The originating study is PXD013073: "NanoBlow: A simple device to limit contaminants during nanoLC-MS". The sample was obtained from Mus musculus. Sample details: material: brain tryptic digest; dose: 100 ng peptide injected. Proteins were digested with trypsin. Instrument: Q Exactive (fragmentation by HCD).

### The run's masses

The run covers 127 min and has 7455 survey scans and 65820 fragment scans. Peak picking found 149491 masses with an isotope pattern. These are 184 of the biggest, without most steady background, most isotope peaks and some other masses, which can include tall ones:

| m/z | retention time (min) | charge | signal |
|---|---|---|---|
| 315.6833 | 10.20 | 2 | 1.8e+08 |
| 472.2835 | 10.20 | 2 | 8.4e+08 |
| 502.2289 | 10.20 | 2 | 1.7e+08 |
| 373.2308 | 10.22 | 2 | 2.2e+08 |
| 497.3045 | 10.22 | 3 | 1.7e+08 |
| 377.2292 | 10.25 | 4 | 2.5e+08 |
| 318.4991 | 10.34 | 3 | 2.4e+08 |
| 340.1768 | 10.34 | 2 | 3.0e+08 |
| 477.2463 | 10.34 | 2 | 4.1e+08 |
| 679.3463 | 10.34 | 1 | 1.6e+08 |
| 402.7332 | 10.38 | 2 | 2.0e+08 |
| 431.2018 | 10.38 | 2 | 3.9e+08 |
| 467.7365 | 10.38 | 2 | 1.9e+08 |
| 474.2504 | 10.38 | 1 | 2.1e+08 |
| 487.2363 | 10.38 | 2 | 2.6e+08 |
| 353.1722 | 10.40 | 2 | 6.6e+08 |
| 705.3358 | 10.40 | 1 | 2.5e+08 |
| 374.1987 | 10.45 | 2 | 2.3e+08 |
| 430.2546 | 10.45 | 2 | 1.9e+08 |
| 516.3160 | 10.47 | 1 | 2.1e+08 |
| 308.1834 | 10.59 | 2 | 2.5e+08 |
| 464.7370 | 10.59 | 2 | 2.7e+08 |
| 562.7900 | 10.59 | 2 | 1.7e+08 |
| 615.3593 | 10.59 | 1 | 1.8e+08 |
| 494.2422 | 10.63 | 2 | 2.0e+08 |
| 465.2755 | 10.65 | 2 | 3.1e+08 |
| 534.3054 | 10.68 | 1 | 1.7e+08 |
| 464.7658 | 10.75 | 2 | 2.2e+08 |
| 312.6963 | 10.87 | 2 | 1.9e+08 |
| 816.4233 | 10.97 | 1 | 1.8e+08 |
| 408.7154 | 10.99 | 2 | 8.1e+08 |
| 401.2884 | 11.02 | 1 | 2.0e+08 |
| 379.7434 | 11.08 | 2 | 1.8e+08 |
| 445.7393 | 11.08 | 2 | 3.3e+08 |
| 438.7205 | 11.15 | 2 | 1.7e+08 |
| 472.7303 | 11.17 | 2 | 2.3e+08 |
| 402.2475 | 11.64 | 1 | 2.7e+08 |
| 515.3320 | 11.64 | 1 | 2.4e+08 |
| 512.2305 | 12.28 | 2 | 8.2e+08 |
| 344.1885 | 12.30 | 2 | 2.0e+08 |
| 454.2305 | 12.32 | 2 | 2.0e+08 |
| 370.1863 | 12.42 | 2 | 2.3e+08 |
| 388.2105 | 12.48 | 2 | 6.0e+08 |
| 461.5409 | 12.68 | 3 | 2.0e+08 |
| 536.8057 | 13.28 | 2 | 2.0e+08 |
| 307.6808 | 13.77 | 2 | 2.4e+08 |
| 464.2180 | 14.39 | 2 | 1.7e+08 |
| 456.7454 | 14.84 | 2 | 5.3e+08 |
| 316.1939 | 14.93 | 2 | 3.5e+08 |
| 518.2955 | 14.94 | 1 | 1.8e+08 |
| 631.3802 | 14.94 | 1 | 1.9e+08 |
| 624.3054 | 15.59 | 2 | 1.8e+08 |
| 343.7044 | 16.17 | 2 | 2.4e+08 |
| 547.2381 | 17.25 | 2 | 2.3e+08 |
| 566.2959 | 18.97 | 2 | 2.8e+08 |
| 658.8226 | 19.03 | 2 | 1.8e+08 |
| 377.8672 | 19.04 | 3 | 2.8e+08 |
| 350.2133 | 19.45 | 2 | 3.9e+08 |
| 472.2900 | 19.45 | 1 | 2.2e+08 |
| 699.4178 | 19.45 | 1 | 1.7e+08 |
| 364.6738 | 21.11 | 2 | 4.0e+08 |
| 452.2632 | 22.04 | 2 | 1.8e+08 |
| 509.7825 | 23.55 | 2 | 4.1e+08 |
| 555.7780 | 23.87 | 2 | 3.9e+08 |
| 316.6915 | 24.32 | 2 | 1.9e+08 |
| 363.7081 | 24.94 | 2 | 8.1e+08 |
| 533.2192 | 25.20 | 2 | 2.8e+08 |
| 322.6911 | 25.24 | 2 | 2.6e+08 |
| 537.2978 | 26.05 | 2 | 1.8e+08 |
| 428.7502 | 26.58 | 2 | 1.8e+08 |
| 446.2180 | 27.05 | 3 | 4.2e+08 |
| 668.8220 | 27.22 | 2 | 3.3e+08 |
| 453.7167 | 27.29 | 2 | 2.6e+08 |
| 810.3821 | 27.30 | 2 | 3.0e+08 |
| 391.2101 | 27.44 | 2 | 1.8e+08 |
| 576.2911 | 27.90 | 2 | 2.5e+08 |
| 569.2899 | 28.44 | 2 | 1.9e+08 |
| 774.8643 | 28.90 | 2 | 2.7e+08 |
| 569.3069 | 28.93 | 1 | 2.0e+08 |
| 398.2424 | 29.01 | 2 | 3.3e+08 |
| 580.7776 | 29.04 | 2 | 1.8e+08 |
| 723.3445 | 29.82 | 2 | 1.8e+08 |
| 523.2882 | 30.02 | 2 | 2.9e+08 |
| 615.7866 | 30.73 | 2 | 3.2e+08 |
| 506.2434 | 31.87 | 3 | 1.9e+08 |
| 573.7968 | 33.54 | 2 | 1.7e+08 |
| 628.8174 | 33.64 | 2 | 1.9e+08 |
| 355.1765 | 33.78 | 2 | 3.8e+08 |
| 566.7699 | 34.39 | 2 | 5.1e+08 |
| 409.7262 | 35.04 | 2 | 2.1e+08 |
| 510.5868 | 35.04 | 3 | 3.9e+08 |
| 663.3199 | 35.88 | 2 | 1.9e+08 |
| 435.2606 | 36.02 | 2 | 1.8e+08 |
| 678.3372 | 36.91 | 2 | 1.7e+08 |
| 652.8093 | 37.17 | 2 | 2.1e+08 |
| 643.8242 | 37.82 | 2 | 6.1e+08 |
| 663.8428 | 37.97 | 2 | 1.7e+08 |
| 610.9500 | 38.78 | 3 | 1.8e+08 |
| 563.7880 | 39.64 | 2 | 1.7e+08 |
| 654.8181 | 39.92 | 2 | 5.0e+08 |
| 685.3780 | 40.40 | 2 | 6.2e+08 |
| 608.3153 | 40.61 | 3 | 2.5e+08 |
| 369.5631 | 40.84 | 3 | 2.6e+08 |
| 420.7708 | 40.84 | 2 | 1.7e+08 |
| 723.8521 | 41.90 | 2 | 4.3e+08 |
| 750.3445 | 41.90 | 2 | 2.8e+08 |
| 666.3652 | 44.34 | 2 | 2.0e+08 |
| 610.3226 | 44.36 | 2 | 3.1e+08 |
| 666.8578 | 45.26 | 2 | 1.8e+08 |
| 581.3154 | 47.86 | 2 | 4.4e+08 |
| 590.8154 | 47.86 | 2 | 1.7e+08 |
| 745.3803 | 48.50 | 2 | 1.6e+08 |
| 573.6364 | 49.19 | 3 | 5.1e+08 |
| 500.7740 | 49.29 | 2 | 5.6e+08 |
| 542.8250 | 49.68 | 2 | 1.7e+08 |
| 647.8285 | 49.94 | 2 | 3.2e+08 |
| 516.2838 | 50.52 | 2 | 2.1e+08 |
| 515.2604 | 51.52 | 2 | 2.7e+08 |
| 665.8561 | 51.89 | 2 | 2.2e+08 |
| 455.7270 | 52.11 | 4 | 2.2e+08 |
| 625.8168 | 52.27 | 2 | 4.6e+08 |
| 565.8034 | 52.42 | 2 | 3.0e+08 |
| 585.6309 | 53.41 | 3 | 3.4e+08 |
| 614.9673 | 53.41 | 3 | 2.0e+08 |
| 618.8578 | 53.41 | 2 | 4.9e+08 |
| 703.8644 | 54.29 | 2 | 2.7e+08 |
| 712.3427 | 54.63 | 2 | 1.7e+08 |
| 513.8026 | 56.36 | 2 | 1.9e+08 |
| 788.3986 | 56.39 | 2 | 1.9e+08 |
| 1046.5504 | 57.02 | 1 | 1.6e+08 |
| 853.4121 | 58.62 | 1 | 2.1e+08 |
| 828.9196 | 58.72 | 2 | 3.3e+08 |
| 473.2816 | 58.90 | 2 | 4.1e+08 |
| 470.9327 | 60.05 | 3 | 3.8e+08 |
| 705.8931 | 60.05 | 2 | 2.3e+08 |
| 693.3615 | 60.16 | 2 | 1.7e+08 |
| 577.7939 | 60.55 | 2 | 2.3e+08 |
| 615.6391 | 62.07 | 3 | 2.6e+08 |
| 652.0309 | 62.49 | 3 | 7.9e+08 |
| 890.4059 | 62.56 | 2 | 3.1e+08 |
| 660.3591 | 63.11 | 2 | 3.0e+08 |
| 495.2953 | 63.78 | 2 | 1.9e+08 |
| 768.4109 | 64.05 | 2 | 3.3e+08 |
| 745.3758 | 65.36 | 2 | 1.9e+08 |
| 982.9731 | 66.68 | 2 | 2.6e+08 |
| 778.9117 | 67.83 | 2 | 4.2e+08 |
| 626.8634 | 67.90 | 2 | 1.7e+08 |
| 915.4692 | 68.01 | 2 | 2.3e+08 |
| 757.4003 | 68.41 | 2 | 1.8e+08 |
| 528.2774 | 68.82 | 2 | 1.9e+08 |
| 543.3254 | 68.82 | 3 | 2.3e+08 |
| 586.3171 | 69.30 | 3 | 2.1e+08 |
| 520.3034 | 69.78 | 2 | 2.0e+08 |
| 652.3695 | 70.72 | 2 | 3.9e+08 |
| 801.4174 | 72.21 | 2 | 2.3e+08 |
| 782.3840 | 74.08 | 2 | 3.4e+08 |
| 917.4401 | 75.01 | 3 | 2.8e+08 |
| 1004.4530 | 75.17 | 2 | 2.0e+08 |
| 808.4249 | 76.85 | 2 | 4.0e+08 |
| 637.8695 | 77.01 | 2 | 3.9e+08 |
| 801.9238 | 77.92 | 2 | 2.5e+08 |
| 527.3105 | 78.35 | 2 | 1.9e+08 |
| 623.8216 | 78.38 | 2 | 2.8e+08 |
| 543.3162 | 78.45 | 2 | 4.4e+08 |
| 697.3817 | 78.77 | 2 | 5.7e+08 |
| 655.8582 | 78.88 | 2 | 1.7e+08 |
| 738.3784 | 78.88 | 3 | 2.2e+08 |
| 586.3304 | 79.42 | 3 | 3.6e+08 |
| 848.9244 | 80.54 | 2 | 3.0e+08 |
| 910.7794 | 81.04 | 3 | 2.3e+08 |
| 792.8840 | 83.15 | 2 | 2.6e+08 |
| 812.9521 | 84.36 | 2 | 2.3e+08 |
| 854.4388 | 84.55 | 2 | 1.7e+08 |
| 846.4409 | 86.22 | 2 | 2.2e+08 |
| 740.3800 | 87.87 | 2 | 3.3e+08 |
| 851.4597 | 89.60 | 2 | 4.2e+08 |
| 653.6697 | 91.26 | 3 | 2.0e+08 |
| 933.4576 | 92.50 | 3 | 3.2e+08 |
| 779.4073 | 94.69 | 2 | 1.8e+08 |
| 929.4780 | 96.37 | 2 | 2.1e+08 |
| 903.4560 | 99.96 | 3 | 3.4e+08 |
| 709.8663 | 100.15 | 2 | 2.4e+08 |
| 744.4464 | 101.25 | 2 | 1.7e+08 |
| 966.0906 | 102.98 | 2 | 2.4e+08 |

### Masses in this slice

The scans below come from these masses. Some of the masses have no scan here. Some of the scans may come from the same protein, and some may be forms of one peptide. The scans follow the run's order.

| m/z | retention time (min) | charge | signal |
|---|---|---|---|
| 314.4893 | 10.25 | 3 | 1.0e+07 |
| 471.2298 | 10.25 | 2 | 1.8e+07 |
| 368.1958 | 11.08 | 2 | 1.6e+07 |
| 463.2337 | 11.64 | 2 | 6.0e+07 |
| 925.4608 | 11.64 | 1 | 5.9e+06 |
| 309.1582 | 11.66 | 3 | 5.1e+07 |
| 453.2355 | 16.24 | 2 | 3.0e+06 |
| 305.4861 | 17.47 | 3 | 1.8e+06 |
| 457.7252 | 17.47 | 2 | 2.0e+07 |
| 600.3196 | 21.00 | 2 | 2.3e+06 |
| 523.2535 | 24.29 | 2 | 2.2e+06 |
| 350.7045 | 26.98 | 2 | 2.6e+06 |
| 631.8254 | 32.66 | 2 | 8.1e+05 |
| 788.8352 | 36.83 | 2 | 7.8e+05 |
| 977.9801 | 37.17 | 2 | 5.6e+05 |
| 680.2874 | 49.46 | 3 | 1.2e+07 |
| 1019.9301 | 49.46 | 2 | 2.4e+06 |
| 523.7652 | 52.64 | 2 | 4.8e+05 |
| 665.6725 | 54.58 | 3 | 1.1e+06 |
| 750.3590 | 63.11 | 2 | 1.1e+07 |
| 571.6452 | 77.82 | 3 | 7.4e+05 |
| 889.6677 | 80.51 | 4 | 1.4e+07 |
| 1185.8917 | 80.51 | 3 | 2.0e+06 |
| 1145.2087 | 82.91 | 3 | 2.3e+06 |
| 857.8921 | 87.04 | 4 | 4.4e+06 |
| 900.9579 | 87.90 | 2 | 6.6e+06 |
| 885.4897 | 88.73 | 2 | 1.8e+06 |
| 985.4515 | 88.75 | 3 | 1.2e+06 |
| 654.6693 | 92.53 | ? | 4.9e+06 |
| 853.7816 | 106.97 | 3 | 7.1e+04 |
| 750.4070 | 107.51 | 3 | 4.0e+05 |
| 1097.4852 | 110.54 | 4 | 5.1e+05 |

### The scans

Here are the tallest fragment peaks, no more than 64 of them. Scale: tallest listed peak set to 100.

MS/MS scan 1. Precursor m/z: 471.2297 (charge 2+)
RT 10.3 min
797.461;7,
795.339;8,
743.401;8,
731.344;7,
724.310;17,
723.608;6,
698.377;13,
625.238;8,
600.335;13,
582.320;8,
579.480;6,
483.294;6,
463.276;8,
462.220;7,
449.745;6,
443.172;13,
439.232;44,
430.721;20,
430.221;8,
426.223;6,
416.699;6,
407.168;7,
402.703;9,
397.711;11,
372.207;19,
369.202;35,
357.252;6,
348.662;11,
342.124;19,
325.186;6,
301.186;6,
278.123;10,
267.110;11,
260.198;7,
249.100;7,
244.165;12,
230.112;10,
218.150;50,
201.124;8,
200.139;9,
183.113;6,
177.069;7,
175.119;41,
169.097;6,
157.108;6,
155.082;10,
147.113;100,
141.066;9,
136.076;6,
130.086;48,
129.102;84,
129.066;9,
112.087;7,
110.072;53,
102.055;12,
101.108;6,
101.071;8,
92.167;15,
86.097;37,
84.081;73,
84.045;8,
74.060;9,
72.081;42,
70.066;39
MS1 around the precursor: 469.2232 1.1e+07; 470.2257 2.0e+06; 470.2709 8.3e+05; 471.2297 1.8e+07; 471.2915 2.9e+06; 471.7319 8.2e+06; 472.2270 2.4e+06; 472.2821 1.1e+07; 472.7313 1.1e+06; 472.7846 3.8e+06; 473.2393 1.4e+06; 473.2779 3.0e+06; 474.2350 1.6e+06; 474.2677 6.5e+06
Peptide call: M[Oxidation]GHEPGVAK, 99%
Fragment annotation:
147.113	y(1)
218.150	y(2)
600.335	y(6)
369.202	y(7)^2+
397.711	y(8)^2+
342.124	b(3)
625.238	b(6)
724.310	b(7)
795.339	b(8)
129.102	y(1)-H2O
130.086	y(1)-NH3
200.139	y(2)-H2O
201.124	y(2)-NH3
582.320	y(6)-H2O
141.066	b(2)-CH4SO
278.123	b(3)-CH4SO
407.168	b(4)-CH4SO
731.344	b(8)-CH4SO
177.069	a(2)
439.232	prec-CH4SO^2+
462.220	prec-H2O^2+
155.082	internal PG
249.100	internal HE-H2O
267.110	internal HE
325.186	internal PGVA
70.066	imm. P
72.081	imm. V
84.045	imm. E-H2O
84.081	imm. K-NH3
101.108	imm. K
102.055	imm. E
110.072	imm. H

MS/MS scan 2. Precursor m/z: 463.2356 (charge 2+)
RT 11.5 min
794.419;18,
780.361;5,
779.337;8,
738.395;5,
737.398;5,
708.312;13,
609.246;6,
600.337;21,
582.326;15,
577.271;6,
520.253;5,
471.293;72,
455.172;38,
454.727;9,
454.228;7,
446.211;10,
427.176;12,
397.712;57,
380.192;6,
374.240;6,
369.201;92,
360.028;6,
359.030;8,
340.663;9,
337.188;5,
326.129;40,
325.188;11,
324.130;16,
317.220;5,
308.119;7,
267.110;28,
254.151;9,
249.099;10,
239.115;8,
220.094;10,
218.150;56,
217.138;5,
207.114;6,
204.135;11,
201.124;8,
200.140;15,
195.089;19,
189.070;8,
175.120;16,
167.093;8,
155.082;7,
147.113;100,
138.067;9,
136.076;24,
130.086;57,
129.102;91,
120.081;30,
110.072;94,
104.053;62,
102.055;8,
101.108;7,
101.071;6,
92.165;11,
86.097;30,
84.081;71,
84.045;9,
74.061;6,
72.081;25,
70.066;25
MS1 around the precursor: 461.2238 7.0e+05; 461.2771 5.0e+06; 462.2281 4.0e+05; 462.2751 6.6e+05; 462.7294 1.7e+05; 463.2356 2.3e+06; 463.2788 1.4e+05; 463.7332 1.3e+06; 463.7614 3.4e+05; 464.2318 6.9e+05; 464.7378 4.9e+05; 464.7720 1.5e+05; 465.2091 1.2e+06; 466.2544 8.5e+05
Against scan 1, this peptide measures about 15.99 Da lighter. Recurring here: that scan's y(1), y(2), y(6), y(7)^2+ and y(8)^2+. Moved by the same mass: scan 1's b(3) to 326.129, b(6) to 609.246, b(7) to 708.312.
Peptide call: MGHEPGVAK, 99%
Fragment annotation:
147.113	y(1)
218.150	y(2)
317.220	y(3)
374.240	y(4)
471.293	y(5)
600.337	y(6)
737.398	y(7)
369.201	y(7)^2+
794.419	y(8)
397.712	y(8)^2+
189.070	b(2)
326.129	b(3)
455.172	b(4)
609.246	b(6)
708.312	b(7)
129.102	y(1)-H2O
130.086	y(1)-NH3
200.140	y(2)-H2O
201.124	y(2)-NH3
582.326	y(6)-H2O
308.119	b(3)-H2O
427.176	a(4)
454.228	prec-H2O^2+
155.082	internal PG
167.093	internal GH-CO
195.089	internal GH
239.115	internal HE-CO
249.099	internal HE-H2O
254.151	internal PGV
267.110	internal HE
324.130	internal GHE
325.188	internal PGVA
70.066	imm. P
72.081	imm. V
84.045	imm. E-H2O
84.081	imm. K-NH3
101.108	imm. K
102.055	imm. E
104.053	imm. M
110.072	imm. H

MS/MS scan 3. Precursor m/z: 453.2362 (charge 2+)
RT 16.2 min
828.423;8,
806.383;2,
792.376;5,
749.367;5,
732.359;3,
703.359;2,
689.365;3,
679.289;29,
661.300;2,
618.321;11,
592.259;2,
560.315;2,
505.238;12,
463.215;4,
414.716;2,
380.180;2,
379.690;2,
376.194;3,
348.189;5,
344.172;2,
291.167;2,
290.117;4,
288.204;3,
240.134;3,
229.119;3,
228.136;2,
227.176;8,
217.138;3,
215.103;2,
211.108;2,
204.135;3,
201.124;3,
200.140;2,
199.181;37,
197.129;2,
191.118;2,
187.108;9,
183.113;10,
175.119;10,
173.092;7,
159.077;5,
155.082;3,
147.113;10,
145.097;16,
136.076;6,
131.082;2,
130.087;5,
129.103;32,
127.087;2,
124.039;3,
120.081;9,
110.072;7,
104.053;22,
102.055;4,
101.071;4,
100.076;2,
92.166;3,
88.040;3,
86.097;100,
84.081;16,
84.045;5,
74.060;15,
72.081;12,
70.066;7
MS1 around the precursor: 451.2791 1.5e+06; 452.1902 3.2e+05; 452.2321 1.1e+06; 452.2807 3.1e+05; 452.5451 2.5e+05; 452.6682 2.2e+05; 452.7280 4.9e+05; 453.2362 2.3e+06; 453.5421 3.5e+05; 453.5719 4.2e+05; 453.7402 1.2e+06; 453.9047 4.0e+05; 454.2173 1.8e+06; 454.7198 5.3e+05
Peptide call: LLSEDGSGK, 99%
Fragment annotation:
147.113	y(1)
204.135	y(2)
291.167	y(3)
348.189	y(4)
463.215	y(5)
592.259	y(6)
679.289	y(7)
792.376	y(8)
227.176	b(2)
129.103	y(1)-H2O
130.087	y(1)-NH3
187.108	y(2)-NH3
199.181	a(2)
183.113	internal LS-H2O
201.124	internal LS
84.045	imm. E-H2O
84.081	imm. K-NH3
86.097	imm. L/I
88.040	imm. D
102.055	imm. E

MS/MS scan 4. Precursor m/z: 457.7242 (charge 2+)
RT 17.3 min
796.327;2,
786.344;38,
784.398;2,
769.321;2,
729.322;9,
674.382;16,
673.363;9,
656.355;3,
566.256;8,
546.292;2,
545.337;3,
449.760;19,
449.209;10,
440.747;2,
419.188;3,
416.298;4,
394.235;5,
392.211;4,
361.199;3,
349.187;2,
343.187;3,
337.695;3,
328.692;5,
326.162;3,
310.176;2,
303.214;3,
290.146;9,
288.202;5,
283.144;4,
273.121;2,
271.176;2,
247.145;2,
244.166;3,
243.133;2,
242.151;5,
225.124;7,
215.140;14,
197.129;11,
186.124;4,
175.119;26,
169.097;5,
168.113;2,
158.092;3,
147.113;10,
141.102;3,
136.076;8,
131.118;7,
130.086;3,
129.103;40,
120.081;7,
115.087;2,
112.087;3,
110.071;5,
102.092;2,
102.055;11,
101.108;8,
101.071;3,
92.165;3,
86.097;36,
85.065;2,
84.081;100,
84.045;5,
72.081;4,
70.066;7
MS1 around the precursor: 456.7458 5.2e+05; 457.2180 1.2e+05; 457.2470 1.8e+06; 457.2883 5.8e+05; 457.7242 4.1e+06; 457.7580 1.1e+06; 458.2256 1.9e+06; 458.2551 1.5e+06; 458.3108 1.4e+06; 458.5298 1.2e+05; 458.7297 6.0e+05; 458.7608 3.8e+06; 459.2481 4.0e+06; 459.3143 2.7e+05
Peptide call: KGYFEDR, 99%
Fragment annotation:
175.119	y(1)
290.146	y(2)
419.188	y(3)
566.256	y(4)
729.322	y(5)
786.344	y(6)
186.124	b(2)
349.187	b(3)
158.092	y(1)-NH3
273.121	y(2)-NH3
769.321	y(6)-NH3
168.113	b(2)-H2O
169.097	b(2)-NH3
101.108	a(1)
449.209	prec-NH3^2+
84.045	imm. E-H2O
84.081	imm. K-NH3
102.055	imm. E
112.087	imm. R-NH3
120.081	imm. F
136.076	imm. Y

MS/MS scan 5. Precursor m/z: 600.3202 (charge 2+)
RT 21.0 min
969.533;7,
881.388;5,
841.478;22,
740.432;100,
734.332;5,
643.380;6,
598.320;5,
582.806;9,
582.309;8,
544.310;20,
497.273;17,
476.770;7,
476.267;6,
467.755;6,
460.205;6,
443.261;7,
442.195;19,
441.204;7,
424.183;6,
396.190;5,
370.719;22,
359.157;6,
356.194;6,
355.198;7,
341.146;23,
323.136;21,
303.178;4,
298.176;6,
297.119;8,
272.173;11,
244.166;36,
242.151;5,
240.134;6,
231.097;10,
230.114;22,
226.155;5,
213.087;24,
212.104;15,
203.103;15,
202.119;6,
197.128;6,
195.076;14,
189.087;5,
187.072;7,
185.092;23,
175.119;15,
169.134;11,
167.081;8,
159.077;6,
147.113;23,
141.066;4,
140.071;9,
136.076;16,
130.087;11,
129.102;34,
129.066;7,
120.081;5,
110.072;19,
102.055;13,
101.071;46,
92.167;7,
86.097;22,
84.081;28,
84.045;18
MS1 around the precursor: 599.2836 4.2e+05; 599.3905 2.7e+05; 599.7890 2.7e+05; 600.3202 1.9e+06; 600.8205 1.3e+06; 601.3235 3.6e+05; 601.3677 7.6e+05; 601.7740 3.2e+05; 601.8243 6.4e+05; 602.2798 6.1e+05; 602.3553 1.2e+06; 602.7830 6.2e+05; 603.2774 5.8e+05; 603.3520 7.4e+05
Peptide call: ETQTPVTAQPK, 99%
Fragment annotation:
147.113	y(1)
244.166	y(2)
443.261	y(4)
544.310	y(5)
643.380	y(6)
740.432	y(7)
370.719	y(7)^2+
841.478	y(8)
969.533	y(9)
231.097	b(2)
359.157	b(3)
460.205	b(4)
129.102	y(1)-H2O
130.087	y(1)-NH3
226.155	y(2)-H2O
355.198	y(3)-NH3
476.267	y(9)-H2O^2+
213.087	b(2)-H2O
341.146	b(3)-H2O
442.195	b(4)-H2O
102.055	a(1)
203.103	a(2)
169.134	internal PV-CO
197.128	internal PV
202.119	internal TQ-CO
212.104	internal TQ-H2O
230.114	internal TQ
298.176	internal TPV
497.273	internal PVTAQ
84.045	imm. E-H2O
84.081	imm. K-NH3
101.071	imm. Q
476.770	y(9)-H2O^2+ 13C

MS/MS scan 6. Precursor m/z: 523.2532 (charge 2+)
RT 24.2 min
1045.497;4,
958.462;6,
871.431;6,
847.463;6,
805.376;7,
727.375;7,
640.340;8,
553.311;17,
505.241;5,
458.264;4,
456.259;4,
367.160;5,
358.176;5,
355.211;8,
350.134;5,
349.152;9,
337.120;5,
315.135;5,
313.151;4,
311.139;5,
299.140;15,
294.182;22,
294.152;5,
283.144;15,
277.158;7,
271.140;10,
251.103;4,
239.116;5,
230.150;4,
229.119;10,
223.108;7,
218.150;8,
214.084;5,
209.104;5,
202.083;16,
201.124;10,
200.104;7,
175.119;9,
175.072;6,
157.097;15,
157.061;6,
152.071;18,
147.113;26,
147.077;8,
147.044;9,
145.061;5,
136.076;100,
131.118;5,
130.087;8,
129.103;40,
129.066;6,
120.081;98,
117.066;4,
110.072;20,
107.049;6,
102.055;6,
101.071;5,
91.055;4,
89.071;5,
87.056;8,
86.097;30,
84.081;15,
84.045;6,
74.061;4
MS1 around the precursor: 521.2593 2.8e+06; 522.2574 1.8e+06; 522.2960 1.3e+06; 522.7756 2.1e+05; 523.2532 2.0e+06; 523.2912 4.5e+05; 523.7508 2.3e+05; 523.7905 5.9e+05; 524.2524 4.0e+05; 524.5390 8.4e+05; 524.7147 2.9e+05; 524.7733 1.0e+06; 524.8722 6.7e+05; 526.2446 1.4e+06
Peptide call: SSGSSSPTHAK, 99%
Fragment annotation:
147.113	y(1)
218.150	y(2)
355.211	y(3)
456.259	y(4)
553.311	y(5)
277.158	y(5)^2+
640.340	y(6)
727.375	y(7)
871.431	y(9)
958.462	y(10)
175.072	b(2)
129.103	y(1)-H2O
130.087	y(1)-NH3
201.124	y(2)-NH3
157.061	b(2)-H2O
214.084	b(3)-H2O
147.077	a(2)
1045.497	prec
74.061	imm. T
84.081	imm. K-NH3
110.072	imm. H

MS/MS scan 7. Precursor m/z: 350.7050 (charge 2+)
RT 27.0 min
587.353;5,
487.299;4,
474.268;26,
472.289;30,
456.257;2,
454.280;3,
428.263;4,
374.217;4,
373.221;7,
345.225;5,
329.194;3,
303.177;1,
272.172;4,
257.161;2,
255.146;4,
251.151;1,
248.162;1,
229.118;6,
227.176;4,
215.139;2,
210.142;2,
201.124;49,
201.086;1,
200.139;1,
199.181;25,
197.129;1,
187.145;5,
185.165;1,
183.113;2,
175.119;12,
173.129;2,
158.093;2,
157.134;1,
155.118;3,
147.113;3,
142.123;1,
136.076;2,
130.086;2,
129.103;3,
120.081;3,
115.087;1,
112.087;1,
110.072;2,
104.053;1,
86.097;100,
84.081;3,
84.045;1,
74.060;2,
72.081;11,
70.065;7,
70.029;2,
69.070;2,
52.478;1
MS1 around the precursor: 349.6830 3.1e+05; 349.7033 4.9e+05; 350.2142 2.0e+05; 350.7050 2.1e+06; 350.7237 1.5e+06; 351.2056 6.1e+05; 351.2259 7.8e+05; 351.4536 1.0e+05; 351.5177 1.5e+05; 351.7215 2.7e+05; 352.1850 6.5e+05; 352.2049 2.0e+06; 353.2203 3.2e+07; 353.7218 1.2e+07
Peptide call: not identified

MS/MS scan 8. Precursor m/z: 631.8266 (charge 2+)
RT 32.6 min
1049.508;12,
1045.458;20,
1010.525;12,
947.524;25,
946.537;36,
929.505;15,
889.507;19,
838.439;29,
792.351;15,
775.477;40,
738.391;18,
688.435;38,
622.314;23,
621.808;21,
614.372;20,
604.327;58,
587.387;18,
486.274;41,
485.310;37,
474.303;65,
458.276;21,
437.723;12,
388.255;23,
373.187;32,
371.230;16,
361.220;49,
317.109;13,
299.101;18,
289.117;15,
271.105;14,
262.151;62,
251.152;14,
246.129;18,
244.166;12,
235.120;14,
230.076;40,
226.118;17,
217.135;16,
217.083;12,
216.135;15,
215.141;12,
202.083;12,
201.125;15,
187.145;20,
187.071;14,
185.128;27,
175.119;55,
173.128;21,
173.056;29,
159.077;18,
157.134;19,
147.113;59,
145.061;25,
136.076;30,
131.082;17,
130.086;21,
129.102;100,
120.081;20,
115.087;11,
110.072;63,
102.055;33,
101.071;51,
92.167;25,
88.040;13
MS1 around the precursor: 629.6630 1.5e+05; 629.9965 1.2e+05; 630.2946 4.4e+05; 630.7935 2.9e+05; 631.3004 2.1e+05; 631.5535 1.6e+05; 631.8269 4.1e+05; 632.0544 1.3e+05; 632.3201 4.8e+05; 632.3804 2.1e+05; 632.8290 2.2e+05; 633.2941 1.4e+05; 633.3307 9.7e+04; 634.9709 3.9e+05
Peptide call: DGGSGNSTIIVSR, 99%
Fragment annotation:
175.119	y(1)
262.151	y(2)
361.220	y(3)
474.303	y(4)
587.387	y(5)
688.435	y(6)
889.507	y(8)
946.537	y(9)
173.056	b(2)
230.076	b(3)
317.109	b(4)
929.505	y(9)-NH3
299.101	b(4)-H2O
88.040	a(1)
145.061	a(2)
202.083	a(3)
289.117	a(4)

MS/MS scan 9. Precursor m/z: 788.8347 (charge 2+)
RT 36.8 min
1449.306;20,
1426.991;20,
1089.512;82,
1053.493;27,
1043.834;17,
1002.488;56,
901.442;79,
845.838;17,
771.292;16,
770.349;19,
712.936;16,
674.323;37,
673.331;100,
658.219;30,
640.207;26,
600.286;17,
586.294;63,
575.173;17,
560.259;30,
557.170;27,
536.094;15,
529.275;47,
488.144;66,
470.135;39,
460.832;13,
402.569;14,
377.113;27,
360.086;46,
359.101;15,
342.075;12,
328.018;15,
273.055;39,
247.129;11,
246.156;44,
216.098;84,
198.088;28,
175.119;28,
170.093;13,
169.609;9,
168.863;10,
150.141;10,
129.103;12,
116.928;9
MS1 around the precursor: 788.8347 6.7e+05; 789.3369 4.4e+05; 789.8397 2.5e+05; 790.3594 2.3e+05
Peptide call: C[Pyro-carbamidomethyl]ESQSTLDSGPGEAR, 75%
Fragment annotation:
175.119	y(1)
246.156	y(2)
529.275	y(5)
586.294	y(6)
673.331	y(7)
901.442	y(9)
1002.488	y(10)
1089.512	y(11)
273.055	b(2)
360.086	b(3)
488.144	b(4)
575.173	b(5)
770.349	y(8)-H2O
600.286	y(12)-H2O^2+
342.075	b(3)-H2O
470.135	b(4)-H2O
557.170	b(5)-H2O
658.219	b(6)-H2O
771.292	b(7)-H2O
198.088	internal SQ-H2O
216.098	internal SQ

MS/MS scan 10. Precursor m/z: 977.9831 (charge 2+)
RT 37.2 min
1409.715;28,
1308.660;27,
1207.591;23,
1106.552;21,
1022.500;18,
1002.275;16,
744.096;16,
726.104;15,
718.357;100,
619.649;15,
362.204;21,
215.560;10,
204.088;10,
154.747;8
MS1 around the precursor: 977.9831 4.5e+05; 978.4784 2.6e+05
Peptide call: GTGASATTTTTSTVPC[Carbamidomethyl]VTNK, 90%
Fragment annotation:
362.204	y(3)
718.357	y(6)
1106.552	y(10)
1207.591	y(11)
1308.660	y(12)
1409.715	y(13)

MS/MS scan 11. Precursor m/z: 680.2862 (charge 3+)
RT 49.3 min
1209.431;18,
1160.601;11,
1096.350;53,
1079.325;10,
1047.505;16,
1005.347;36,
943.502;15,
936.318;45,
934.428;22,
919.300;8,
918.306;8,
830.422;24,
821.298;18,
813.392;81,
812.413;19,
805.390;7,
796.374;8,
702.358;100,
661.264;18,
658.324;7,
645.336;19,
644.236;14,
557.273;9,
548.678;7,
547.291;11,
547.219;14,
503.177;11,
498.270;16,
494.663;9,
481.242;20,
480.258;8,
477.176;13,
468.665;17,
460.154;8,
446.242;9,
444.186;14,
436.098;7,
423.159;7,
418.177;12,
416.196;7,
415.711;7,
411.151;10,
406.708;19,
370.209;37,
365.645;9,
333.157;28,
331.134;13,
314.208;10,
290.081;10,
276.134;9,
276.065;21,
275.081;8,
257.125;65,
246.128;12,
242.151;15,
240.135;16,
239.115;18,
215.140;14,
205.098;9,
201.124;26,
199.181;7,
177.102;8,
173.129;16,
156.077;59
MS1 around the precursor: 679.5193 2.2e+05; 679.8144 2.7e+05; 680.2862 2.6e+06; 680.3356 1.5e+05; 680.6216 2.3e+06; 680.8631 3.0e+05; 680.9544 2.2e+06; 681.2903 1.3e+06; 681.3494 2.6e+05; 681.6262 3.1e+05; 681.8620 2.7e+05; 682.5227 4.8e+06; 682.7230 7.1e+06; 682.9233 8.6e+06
Peptide call: KEC[Carbamidomethyl]ENC[Carbamidomethyl]DC[Carbamidomethyl]LQGFQLTH, 99%
Fragment annotation:
156.077	y(1)
257.125	y(2)
370.209	y(3)
498.270	y(4)
645.336	y(5)
702.358	y(6)
830.422	y(7)
415.711	y(7)^2+
943.502	y(8)
418.177	b(3)
547.219	b(4)
661.264	b(5)
331.134	b(5)^2+
821.298	b(6)
411.151	b(6)^2+
936.318	b(7)
468.665	b(7)^2+
1096.350	b(8)
548.678	b(8)^2+
1209.431	b(9)
239.115	y(2)-H2O
480.258	y(4)-H2O
481.242	y(4)-NH3
812.413	y(7)-H2O
813.392	y(7)-NH3
406.708	y(7)-H2O^2+
240.135	b(2)-H2O
644.236	b(5)-NH3
918.306	b(7)-H2O
919.300	b(7)-NH3
460.154	b(7)-NH3^2+
1079.325	b(8)-NH3
177.102	internal GF-CO
205.098	internal GF
215.140	internal LT
242.151	internal LQ
275.081	internal NC[Carbamidomethyl]
276.065	internal C[Carbamidomethyl]D
276.134	internal FQ
290.081	internal EC[Carbamidomethyl]
333.157	internal QGF
436.098	internal C[Carbamidomethyl]DC[Carbamidomethyl]
446.242	internal LQGF

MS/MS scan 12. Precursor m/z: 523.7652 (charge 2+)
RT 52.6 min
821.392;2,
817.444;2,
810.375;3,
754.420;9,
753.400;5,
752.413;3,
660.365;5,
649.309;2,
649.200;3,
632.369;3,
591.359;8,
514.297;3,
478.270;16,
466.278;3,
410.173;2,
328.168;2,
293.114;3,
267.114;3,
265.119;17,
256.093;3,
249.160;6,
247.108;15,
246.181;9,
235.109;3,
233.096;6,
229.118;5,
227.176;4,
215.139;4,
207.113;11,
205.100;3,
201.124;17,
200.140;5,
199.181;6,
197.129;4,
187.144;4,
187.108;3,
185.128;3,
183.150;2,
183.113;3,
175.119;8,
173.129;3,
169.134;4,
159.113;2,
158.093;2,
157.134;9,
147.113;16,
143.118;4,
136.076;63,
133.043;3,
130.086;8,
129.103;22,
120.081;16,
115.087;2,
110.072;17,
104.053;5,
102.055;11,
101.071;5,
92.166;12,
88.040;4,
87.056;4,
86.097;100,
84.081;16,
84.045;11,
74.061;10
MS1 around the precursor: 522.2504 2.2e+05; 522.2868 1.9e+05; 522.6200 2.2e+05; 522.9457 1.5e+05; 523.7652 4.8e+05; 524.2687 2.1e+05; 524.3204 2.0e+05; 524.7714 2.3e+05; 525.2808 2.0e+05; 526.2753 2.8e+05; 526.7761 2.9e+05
Peptide call: EYYITMVK, 99%
Fragment annotation:
147.113	y(1)
246.181	y(2)
478.270	y(4)
591.359	y(5)
754.420	y(6)
293.114	b(2)
129.103	y(1)-H2O
130.086	y(1)-NH3
102.055	a(1)
265.119	a(2)
187.144	internal IT-CO
197.129	internal IT-H2O
205.100	internal TM-CO
215.139	internal IT
233.096	internal TM
74.061	imm. T
84.045	imm. E-H2O
84.081	imm. K-NH3
86.097	imm. L/I
104.053	imm. M
136.076	imm. Y

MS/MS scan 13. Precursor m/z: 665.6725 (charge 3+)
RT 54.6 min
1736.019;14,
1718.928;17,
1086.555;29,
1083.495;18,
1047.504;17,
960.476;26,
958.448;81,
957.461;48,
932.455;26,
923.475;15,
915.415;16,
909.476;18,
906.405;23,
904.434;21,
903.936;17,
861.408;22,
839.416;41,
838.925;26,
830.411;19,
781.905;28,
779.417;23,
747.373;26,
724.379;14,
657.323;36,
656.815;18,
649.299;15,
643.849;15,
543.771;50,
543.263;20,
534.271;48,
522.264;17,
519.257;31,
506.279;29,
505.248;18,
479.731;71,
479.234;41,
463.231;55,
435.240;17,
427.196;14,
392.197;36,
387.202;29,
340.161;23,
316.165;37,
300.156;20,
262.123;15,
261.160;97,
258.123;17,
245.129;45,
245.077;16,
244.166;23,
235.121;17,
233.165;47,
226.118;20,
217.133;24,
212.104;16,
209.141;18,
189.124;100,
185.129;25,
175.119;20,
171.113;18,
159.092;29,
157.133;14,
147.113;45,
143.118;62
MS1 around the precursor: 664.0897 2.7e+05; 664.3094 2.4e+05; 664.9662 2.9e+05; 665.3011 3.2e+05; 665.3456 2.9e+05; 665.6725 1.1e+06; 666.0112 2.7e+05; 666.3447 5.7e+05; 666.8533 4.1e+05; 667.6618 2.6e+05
Peptide call: NPQSILKPHAPTYN[Deamidated]DEGL, 85%
Fragment annotation:
189.124	y(2)
212.104	b(2)
340.161	b(3)
427.196	b(4)
724.379	b(13)^2+
781.905	b(14)^2+
839.416	b(15)^2+
903.936	b(16)^2+
932.455	b(17)^2+
171.113	y(2)-H2O
300.156	y(3)-H2O
522.264	b(5)-H2O
830.411	b(15)-H2O^2+
904.434	b(16)^2+ 13C

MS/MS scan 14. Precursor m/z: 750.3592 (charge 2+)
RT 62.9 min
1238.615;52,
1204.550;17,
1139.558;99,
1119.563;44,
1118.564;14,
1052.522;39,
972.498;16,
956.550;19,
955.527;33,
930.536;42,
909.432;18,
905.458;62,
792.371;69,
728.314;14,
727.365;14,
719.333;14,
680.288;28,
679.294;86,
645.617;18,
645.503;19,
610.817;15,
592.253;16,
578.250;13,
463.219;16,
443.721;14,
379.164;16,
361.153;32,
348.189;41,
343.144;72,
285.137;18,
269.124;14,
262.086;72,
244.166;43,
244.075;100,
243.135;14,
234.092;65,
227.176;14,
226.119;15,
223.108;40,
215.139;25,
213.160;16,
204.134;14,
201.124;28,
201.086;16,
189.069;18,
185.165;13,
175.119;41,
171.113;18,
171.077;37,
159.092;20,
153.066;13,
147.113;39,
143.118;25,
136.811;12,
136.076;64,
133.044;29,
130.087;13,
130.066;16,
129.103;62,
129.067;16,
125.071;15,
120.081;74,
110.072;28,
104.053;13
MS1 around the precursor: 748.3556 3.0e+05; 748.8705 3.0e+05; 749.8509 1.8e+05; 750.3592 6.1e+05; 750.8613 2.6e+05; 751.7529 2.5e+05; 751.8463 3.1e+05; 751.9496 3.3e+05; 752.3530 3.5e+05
Relative to scan 3, this peptide measures about 594.25 Da heavier. The peaks in common include scan 3's y(1), y(2), y(4), y(5), y(6), y(7) and y(8).
Peptide call: C[Carbamidomethyl]TVSFLLSEDGSGK, 99%
Fragment annotation:
147.113	y(1)
204.134	y(2)
348.189	y(4)
463.219	y(5)
592.253	y(6)
679.294	y(7)
792.371	y(8)
905.458	y(9)
1052.522	y(10)
1139.558	y(11)
1238.615	y(12)
262.086	b(2)
361.153	b(3)
129.103	y(1)-H2O
130.087	y(1)-NH3
610.817	y(12)-H2O^2+
244.075	b(2)-H2O
343.144	b(3)-H2O
133.044	a(1)
234.092	a(2)
201.124	internal TV
227.176	internal LL
120.081	imm. F

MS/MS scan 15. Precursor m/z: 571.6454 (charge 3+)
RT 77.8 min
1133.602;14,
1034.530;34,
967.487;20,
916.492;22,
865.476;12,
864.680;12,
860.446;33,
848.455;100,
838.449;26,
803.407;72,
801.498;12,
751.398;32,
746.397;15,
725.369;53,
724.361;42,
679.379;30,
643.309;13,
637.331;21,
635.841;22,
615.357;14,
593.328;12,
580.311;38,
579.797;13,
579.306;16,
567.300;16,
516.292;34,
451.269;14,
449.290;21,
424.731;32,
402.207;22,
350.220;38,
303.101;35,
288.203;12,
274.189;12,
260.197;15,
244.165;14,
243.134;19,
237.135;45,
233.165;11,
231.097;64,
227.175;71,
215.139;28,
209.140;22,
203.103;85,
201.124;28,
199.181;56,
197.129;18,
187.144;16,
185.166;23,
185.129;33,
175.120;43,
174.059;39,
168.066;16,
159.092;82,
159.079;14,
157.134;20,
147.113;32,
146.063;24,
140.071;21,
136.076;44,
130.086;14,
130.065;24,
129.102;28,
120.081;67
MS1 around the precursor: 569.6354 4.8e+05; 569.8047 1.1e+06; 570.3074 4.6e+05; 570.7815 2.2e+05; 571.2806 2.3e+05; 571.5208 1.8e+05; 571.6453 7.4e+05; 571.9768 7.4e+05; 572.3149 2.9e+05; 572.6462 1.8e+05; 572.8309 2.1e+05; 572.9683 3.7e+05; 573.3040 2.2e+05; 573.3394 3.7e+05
Peptide call: TEIVHVWPGTDAFLK, 99%
Fragment annotation:
147.113	y(1)
260.197	y(2)
593.328	y(5)
751.398	y(7)
848.455	y(8)
424.731	y(8)^2+
1034.530	y(9)
1133.602	y(10)
567.300	y(10)^2+
635.841	y(11)^2+
231.097	b(2)
580.311	b(5)
679.379	b(6)
129.102	y(1)-H2O
130.086	y(1)-NH3
203.103	a(2)
350.220	internal IVH
449.290	internal IVHV
120.081	imm. F
159.092	imm. W

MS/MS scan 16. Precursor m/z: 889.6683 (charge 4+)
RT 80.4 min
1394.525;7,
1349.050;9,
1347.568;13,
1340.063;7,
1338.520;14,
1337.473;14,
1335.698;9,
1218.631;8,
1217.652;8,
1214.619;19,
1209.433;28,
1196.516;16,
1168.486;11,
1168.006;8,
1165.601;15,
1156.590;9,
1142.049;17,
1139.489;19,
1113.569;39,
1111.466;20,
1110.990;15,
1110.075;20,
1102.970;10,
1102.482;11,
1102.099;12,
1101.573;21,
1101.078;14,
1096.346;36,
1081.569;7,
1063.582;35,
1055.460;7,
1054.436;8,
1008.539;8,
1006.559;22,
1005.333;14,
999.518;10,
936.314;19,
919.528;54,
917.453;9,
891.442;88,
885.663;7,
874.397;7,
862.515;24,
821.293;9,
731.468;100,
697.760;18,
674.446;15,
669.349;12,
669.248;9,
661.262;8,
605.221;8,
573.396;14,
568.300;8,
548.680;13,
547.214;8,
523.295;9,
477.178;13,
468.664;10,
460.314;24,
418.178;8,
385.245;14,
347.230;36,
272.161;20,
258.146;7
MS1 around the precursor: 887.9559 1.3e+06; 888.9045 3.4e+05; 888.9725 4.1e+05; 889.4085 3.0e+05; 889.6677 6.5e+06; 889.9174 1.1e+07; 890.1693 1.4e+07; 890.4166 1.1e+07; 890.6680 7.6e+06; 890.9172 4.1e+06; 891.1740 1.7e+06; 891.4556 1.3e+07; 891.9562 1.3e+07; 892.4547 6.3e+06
Against scan 11, this peptide measures about 1516.81 Da heavier. Shared peaks include that scan's b(4), b(5), b(6), b(7), b(7)^2+, b(8), b(8)^2+ and b(9).
Peptide call: KEC[Carbamidomethyl]ENC[Carbamidomethyl]DC[Carbamidomethyl]LQGFQLTHSLGGGTGSGMGTLLISK, 99%
Fragment annotation:
347.230	y(3)
460.314	y(4)
573.396	y(5)
674.446	y(6)
731.468	y(7)
862.515	y(8)
919.528	y(9)
1006.559	y(10)
1063.582	y(11)
1335.698	y(15)
1081.569	y(22)^2+
1110.075	y(23)^2+
258.146	b(2)
418.178	b(3)
547.214	b(4)
661.262	b(5)
821.293	b(6)
936.314	b(7)
468.664	b(7)^2+
1096.346	b(8)
548.680	b(8)^2+
1209.433	b(9)
605.221	b(9)^2+
669.248	b(10)^2+
1394.525	b(11)
697.760	b(11)^2+
1054.436	b(17)^2+
1110.990	b(18)^2+
1139.489	b(19)^2+
1168.006	b(20)^2+
1196.516	b(21)^2+
1347.568	b(25)^2+
523.295	y(11)-H2O^2+
999.518	y(21)-NH3^2+
1101.078	y(23)-H2O^2+
1101.573	y(23)-NH3^2+
1165.601	y(24)-NH3^2+
272.161	internal GTL
385.245	internal GTLL

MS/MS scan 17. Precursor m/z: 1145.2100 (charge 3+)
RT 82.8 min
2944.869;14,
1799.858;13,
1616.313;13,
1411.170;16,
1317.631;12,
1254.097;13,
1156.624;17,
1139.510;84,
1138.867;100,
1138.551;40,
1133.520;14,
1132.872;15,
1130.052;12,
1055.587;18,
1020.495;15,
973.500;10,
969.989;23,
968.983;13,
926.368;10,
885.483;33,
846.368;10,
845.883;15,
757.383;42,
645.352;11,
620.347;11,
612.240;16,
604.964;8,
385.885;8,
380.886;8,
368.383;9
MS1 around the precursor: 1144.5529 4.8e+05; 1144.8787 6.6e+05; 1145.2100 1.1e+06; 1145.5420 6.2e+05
Peptide call: none found

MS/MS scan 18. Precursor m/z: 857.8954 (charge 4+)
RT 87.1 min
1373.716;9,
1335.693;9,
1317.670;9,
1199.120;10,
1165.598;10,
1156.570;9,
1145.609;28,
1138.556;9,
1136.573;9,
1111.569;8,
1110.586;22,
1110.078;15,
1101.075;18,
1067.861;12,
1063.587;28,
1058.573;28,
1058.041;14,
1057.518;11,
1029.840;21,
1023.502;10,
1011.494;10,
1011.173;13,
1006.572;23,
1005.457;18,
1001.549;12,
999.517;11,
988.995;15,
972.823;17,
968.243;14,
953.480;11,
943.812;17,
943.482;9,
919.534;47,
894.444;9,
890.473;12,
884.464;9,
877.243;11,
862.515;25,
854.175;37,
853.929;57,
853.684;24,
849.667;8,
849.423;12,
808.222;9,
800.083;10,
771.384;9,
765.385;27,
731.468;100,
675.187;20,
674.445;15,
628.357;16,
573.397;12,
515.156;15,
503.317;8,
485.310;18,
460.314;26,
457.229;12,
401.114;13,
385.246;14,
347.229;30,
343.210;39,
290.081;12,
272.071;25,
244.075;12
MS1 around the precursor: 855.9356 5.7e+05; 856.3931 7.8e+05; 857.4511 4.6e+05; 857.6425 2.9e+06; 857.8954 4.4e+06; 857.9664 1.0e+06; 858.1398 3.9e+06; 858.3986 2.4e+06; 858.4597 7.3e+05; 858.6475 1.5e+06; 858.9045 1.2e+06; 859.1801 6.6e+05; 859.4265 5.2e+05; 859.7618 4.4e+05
Peptide call: EC[Carbamidomethyl]ENC[Carbamidomethyl]DC[Carbamidomethyl]LQGFQLTHSLGGGTGSGMGTLLISK isolated at M+1, 85%
Fragment annotation:
347.229	y(3)
460.314	y(4)
573.397	y(5)
674.445	y(6)
731.468	y(7)
862.515	y(8)
919.534	y(9)
1006.572	y(10)
1063.587	y(11)
1335.693	y(15)
1110.078	y(23)^2+
290.081	b(2)
808.222	b(6)
968.243	b(7)
1317.670	y(15)-H2O
999.517	y(21)-NH3^2+
1101.075	y(23)-H2O^2+
1165.598	y(24)-NH3^2+
272.071	b(2)-H2O
401.114	b(3)-H2O
515.156	b(4)-H2O
675.187	b(5)-H2O
385.246	internal GTLL
1110.586	y(23)^2+ 13C

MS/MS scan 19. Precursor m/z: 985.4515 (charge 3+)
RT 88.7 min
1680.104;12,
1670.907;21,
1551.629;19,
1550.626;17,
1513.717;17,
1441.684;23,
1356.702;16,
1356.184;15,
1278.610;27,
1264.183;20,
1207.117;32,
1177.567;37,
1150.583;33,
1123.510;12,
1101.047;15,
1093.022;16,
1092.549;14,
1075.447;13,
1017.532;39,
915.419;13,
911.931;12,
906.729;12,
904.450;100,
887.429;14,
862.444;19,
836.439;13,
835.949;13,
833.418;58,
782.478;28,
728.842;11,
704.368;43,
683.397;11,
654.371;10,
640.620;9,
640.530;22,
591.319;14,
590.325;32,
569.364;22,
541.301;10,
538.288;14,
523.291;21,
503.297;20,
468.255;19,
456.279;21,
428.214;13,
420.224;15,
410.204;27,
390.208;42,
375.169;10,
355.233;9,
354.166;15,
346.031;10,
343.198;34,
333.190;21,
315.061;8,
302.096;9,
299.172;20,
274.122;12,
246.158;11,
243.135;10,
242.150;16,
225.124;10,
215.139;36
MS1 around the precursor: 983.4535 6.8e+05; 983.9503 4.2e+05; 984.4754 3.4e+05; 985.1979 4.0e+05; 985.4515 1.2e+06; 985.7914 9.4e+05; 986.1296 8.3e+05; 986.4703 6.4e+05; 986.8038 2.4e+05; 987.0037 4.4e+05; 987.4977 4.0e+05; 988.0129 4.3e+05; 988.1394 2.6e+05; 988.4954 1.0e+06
Peptide call: TLQLLNVGEEDDGEYTC[Carbamidomethyl]LAENSLGSAR, 90%
Fragment annotation:
246.158	y(2)
333.190	y(3)
390.208	y(4)
503.297	y(5)
590.325	y(6)
704.368	y(7)
833.418	y(8)
904.450	y(9)
1017.532	y(10)
1177.567	y(11)
1278.610	y(12)
1441.684	y(13)
215.139	b(2)
343.198	b(3)
456.279	b(4)
569.364	b(5)
683.397	b(6)
782.478	b(7)
1513.717	b(14)
887.429	y(9)-NH3
242.150	internal LQ
274.122	internal C[Carbamidomethyl]L
302.096	internal DGE
355.233	internal LQL
375.169	internal TC[Carbamidomethyl]L
428.214	internal LAEN

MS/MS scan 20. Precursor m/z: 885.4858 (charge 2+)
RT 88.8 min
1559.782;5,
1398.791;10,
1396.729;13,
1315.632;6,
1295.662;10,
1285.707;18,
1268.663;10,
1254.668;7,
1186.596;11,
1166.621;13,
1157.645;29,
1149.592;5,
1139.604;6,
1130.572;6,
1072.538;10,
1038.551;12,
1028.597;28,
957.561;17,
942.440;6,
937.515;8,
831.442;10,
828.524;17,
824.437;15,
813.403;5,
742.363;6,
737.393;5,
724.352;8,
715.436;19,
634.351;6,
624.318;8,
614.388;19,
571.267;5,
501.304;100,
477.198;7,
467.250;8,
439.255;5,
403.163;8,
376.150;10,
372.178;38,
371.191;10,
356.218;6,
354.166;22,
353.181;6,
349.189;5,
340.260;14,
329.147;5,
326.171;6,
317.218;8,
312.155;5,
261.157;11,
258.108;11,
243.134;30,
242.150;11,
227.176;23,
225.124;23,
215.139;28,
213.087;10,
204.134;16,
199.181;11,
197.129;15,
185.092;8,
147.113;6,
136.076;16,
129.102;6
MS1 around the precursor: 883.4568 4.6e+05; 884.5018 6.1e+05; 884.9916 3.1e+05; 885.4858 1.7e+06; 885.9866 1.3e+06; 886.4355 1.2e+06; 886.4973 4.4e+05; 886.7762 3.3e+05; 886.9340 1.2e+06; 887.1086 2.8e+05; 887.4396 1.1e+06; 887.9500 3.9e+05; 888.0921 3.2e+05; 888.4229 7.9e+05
Peptide call: ELELQEAELTLPSLGK, 99%
Fragment annotation:
147.113	y(1)
204.134	y(2)
317.218	y(3)
501.304	y(5)
614.388	y(6)
715.436	y(7)
828.524	y(8)
957.561	y(9)
1028.597	y(10)
1157.645	y(11)
1285.707	y(12)
1398.791	y(13)
243.134	b(2)
372.178	b(3)
742.363	b(6)
813.403	b(7)
942.440	b(8)
129.102	y(1)-H2O
1268.663	y(12)-NH3
634.351	y(12)-H2O^2+
225.124	b(2)-H2O
354.166	b(3)-H2O
467.250	b(4)-H2O
724.352	b(6)-H2O
215.139	a(2)
185.092	internal PS
242.150	internal LQ
258.108	internal QE
329.147	internal QEA
353.181	internal ELQ-H2O
356.218	internal LEL
371.191	internal ELQ

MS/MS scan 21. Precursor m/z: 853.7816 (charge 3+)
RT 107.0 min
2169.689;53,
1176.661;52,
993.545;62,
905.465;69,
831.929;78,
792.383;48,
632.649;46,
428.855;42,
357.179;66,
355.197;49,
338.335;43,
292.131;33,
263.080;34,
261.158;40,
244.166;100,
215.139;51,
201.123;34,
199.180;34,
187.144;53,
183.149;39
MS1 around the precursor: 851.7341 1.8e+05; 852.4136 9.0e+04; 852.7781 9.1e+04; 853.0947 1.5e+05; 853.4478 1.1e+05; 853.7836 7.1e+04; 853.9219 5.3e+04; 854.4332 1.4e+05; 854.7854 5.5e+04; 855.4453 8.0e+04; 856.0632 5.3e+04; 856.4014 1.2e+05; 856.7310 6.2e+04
Peptide call: SLDVDYVLVIFGGVIGYSGDDINK isolated at M+1, 60%
Fragment annotation:
261.158	y(2)
201.123	b(2)
792.383	b(7)
905.465	b(8)

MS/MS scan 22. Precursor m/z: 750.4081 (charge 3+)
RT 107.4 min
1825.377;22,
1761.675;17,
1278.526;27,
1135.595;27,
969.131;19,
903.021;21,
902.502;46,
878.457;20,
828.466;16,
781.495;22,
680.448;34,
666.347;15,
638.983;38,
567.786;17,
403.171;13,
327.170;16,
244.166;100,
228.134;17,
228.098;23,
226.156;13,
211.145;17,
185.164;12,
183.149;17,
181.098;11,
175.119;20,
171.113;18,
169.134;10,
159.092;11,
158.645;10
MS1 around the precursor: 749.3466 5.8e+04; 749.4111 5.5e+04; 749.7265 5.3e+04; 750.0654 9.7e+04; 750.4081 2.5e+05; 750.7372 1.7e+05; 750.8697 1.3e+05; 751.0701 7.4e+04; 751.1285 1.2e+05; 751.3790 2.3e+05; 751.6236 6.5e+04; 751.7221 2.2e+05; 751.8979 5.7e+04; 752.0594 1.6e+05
Peptide call: NIINSQEGVAVSANNISPVPPK isolated at M+1, 45%
Fragment annotation:
244.166	y(2)
171.113	y(3)^2+
228.134	b(2)
226.156	y(2)-H2O

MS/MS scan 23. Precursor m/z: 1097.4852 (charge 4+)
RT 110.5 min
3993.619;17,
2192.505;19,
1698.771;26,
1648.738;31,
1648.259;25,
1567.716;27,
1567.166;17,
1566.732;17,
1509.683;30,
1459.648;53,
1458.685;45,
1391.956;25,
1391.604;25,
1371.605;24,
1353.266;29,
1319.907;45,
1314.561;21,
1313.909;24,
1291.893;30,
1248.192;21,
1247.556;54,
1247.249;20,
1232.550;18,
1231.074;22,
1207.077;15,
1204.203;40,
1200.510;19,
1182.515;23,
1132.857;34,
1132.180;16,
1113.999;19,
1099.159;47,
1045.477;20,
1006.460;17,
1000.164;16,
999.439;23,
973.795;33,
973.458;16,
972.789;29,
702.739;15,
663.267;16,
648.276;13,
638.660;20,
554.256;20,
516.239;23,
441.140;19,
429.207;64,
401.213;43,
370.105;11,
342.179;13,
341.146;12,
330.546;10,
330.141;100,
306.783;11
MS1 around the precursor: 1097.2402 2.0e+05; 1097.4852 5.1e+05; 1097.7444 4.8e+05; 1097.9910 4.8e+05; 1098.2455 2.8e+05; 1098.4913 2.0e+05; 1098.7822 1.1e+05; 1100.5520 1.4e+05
Peptide call: SQNVSMESEVYDTPEN[Deamidated]IVHGSGSQLFDHVAEC[Carbamidomethyl]LGDFMEK, 45% / SQNVSMESEVYDTPENIVHGSGSQLFDHVAEC[Carbamidomethyl]LGDFMEK isolated at M+1, 15%
Deamidation and a 13C precursor both add about 1 Da.
Fragment annotation under the best match:
554.256	y(4)
999.439	y(8)
1113.999	y(20)^2+
1182.515	y(21)^2+
1509.683	y(27)^2+
1567.166	y(28)^2+
1648.738	y(29)^2+
1247.556	y(33)^3+
1353.266	y(36)^3+
330.141	b(3)
429.207	b(4)
516.239	b(5)
401.213	a(4)
342.179	internal QNV

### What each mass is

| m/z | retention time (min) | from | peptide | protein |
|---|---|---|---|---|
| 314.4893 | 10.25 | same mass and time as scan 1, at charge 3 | M[Oxidation]GHEPGVAK | Cldn11 |
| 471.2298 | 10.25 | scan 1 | M[Oxidation]GHEPGVAK | Cldn11 |
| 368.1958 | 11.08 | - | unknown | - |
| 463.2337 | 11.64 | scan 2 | MGHEPGVAK | Cldn11 |
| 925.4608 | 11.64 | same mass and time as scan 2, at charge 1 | MGHEPGVAK | Cldn11 |
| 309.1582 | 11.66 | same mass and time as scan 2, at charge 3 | MGHEPGVAK | Cldn11 |
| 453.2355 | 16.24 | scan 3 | LLSEDGSGK | Hk1 |
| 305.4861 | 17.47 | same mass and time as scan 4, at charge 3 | KGYFEDR | Glul |
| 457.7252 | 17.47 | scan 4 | KGYFEDR | Glul |
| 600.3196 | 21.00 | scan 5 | ETQTPVTAQPK | Dync1i2 |
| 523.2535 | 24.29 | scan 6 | SSGSSSPTHAK | Cldn11 |
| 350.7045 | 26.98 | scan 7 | unknown | - |
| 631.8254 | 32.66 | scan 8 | DGGSGNSTIIVSR | Huwe1 |
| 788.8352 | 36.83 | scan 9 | C[Pyro-carbamidomethyl]ESQSTLDSGPGEAR (uncertain) | Nptx1, if the peptide is right |
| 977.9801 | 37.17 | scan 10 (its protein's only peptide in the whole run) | GTGASATTTTTSTVPC[Carbamidomethyl]VTNK | Pcbp2 (rests on one peptide) |
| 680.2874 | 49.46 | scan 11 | KEC[Carbamidomethyl]ENC[Carbamidomethyl]DC[Carbamidomethyl]LQGFQLTH | Tubb3 |
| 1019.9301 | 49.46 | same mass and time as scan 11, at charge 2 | KEC[Carbamidomethyl]ENC[Carbamidomethyl]DC[Carbamidomethyl]LQGFQLTH | Tubb3 |
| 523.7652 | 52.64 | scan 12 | EYYITMVK | Dpp6 (or a close relative) |
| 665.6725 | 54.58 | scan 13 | NPQSILKPHAPTYN[Deamidated]DEGL | Uqcc1 |
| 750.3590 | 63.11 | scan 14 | C[Carbamidomethyl]TVSFLLSEDGSGK | Hk1 |
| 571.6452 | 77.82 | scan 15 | TEIVHVWPGTDAFLK | Zfyve1 |
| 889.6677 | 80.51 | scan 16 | KEC[Carbamidomethyl]ENC[Carbamidomethyl]DC[Carbamidomethyl]LQGFQLTHSLGGGTGSGMGTLLISK | Tubb3 |
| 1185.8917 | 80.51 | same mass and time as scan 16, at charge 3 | KEC[Carbamidomethyl]ENC[Carbamidomethyl]DC[Carbamidomethyl]LQGFQLTHSLGGGTGSGMGTLLISK | Tubb3 |
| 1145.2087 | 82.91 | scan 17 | unknown | - |
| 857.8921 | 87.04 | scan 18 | EC[Carbamidomethyl]ENC[Carbamidomethyl]DC[Carbamidomethyl]LQGFQLTHSLGGGTGSGMGTLLISK isolated at M+1 | Tubb3 |
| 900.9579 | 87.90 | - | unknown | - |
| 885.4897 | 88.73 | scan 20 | ELELQEAELTLPSLGK | Slc1a6 |
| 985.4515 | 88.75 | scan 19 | TLQLLNVGEEDDGEYTC[Carbamidomethyl]LAENSLGSAR | L1cam |
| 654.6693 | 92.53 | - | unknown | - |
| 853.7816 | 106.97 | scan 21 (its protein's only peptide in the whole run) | SLDVDYVLVIFGGVIGYSGDDINK isolated at M+1 (uncertain) | Stt3b, if the peptide is right (rests on one peptide) |
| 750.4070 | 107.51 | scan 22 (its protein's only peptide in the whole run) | NIINSQEGVAVSANNISPVPPK isolated at M+1 (only a guess) | Parpbp, if the peptide is right (rests on one peptide) |
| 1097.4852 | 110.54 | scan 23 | SQNVSMESEVYDTPEN[Deamidated]IVHGSGSQLFDHVAEC[Carbamidomethyl]LGDFMEK (only a guess) | Hk1, if the peptide is right |

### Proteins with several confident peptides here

- Scans 1, 2 and 6: 2 peptides of Claudin-11 (Cldn11, Q60771). These scans cover residues 108-116 and 193-203 of its 207 residues.
- Scans 3 and 14: 2 peptides of Hexokinase-1 (Hk1, P17710). These scans cover residues 942-955 of its 974 residues. Scan 23 may belong here too.
- Scans 11, 16 and 18: 3 peptides of Tubulin beta-3 chain (Tubb3, Q9ERD7). These scans cover residues 122-154 of its 450 residues.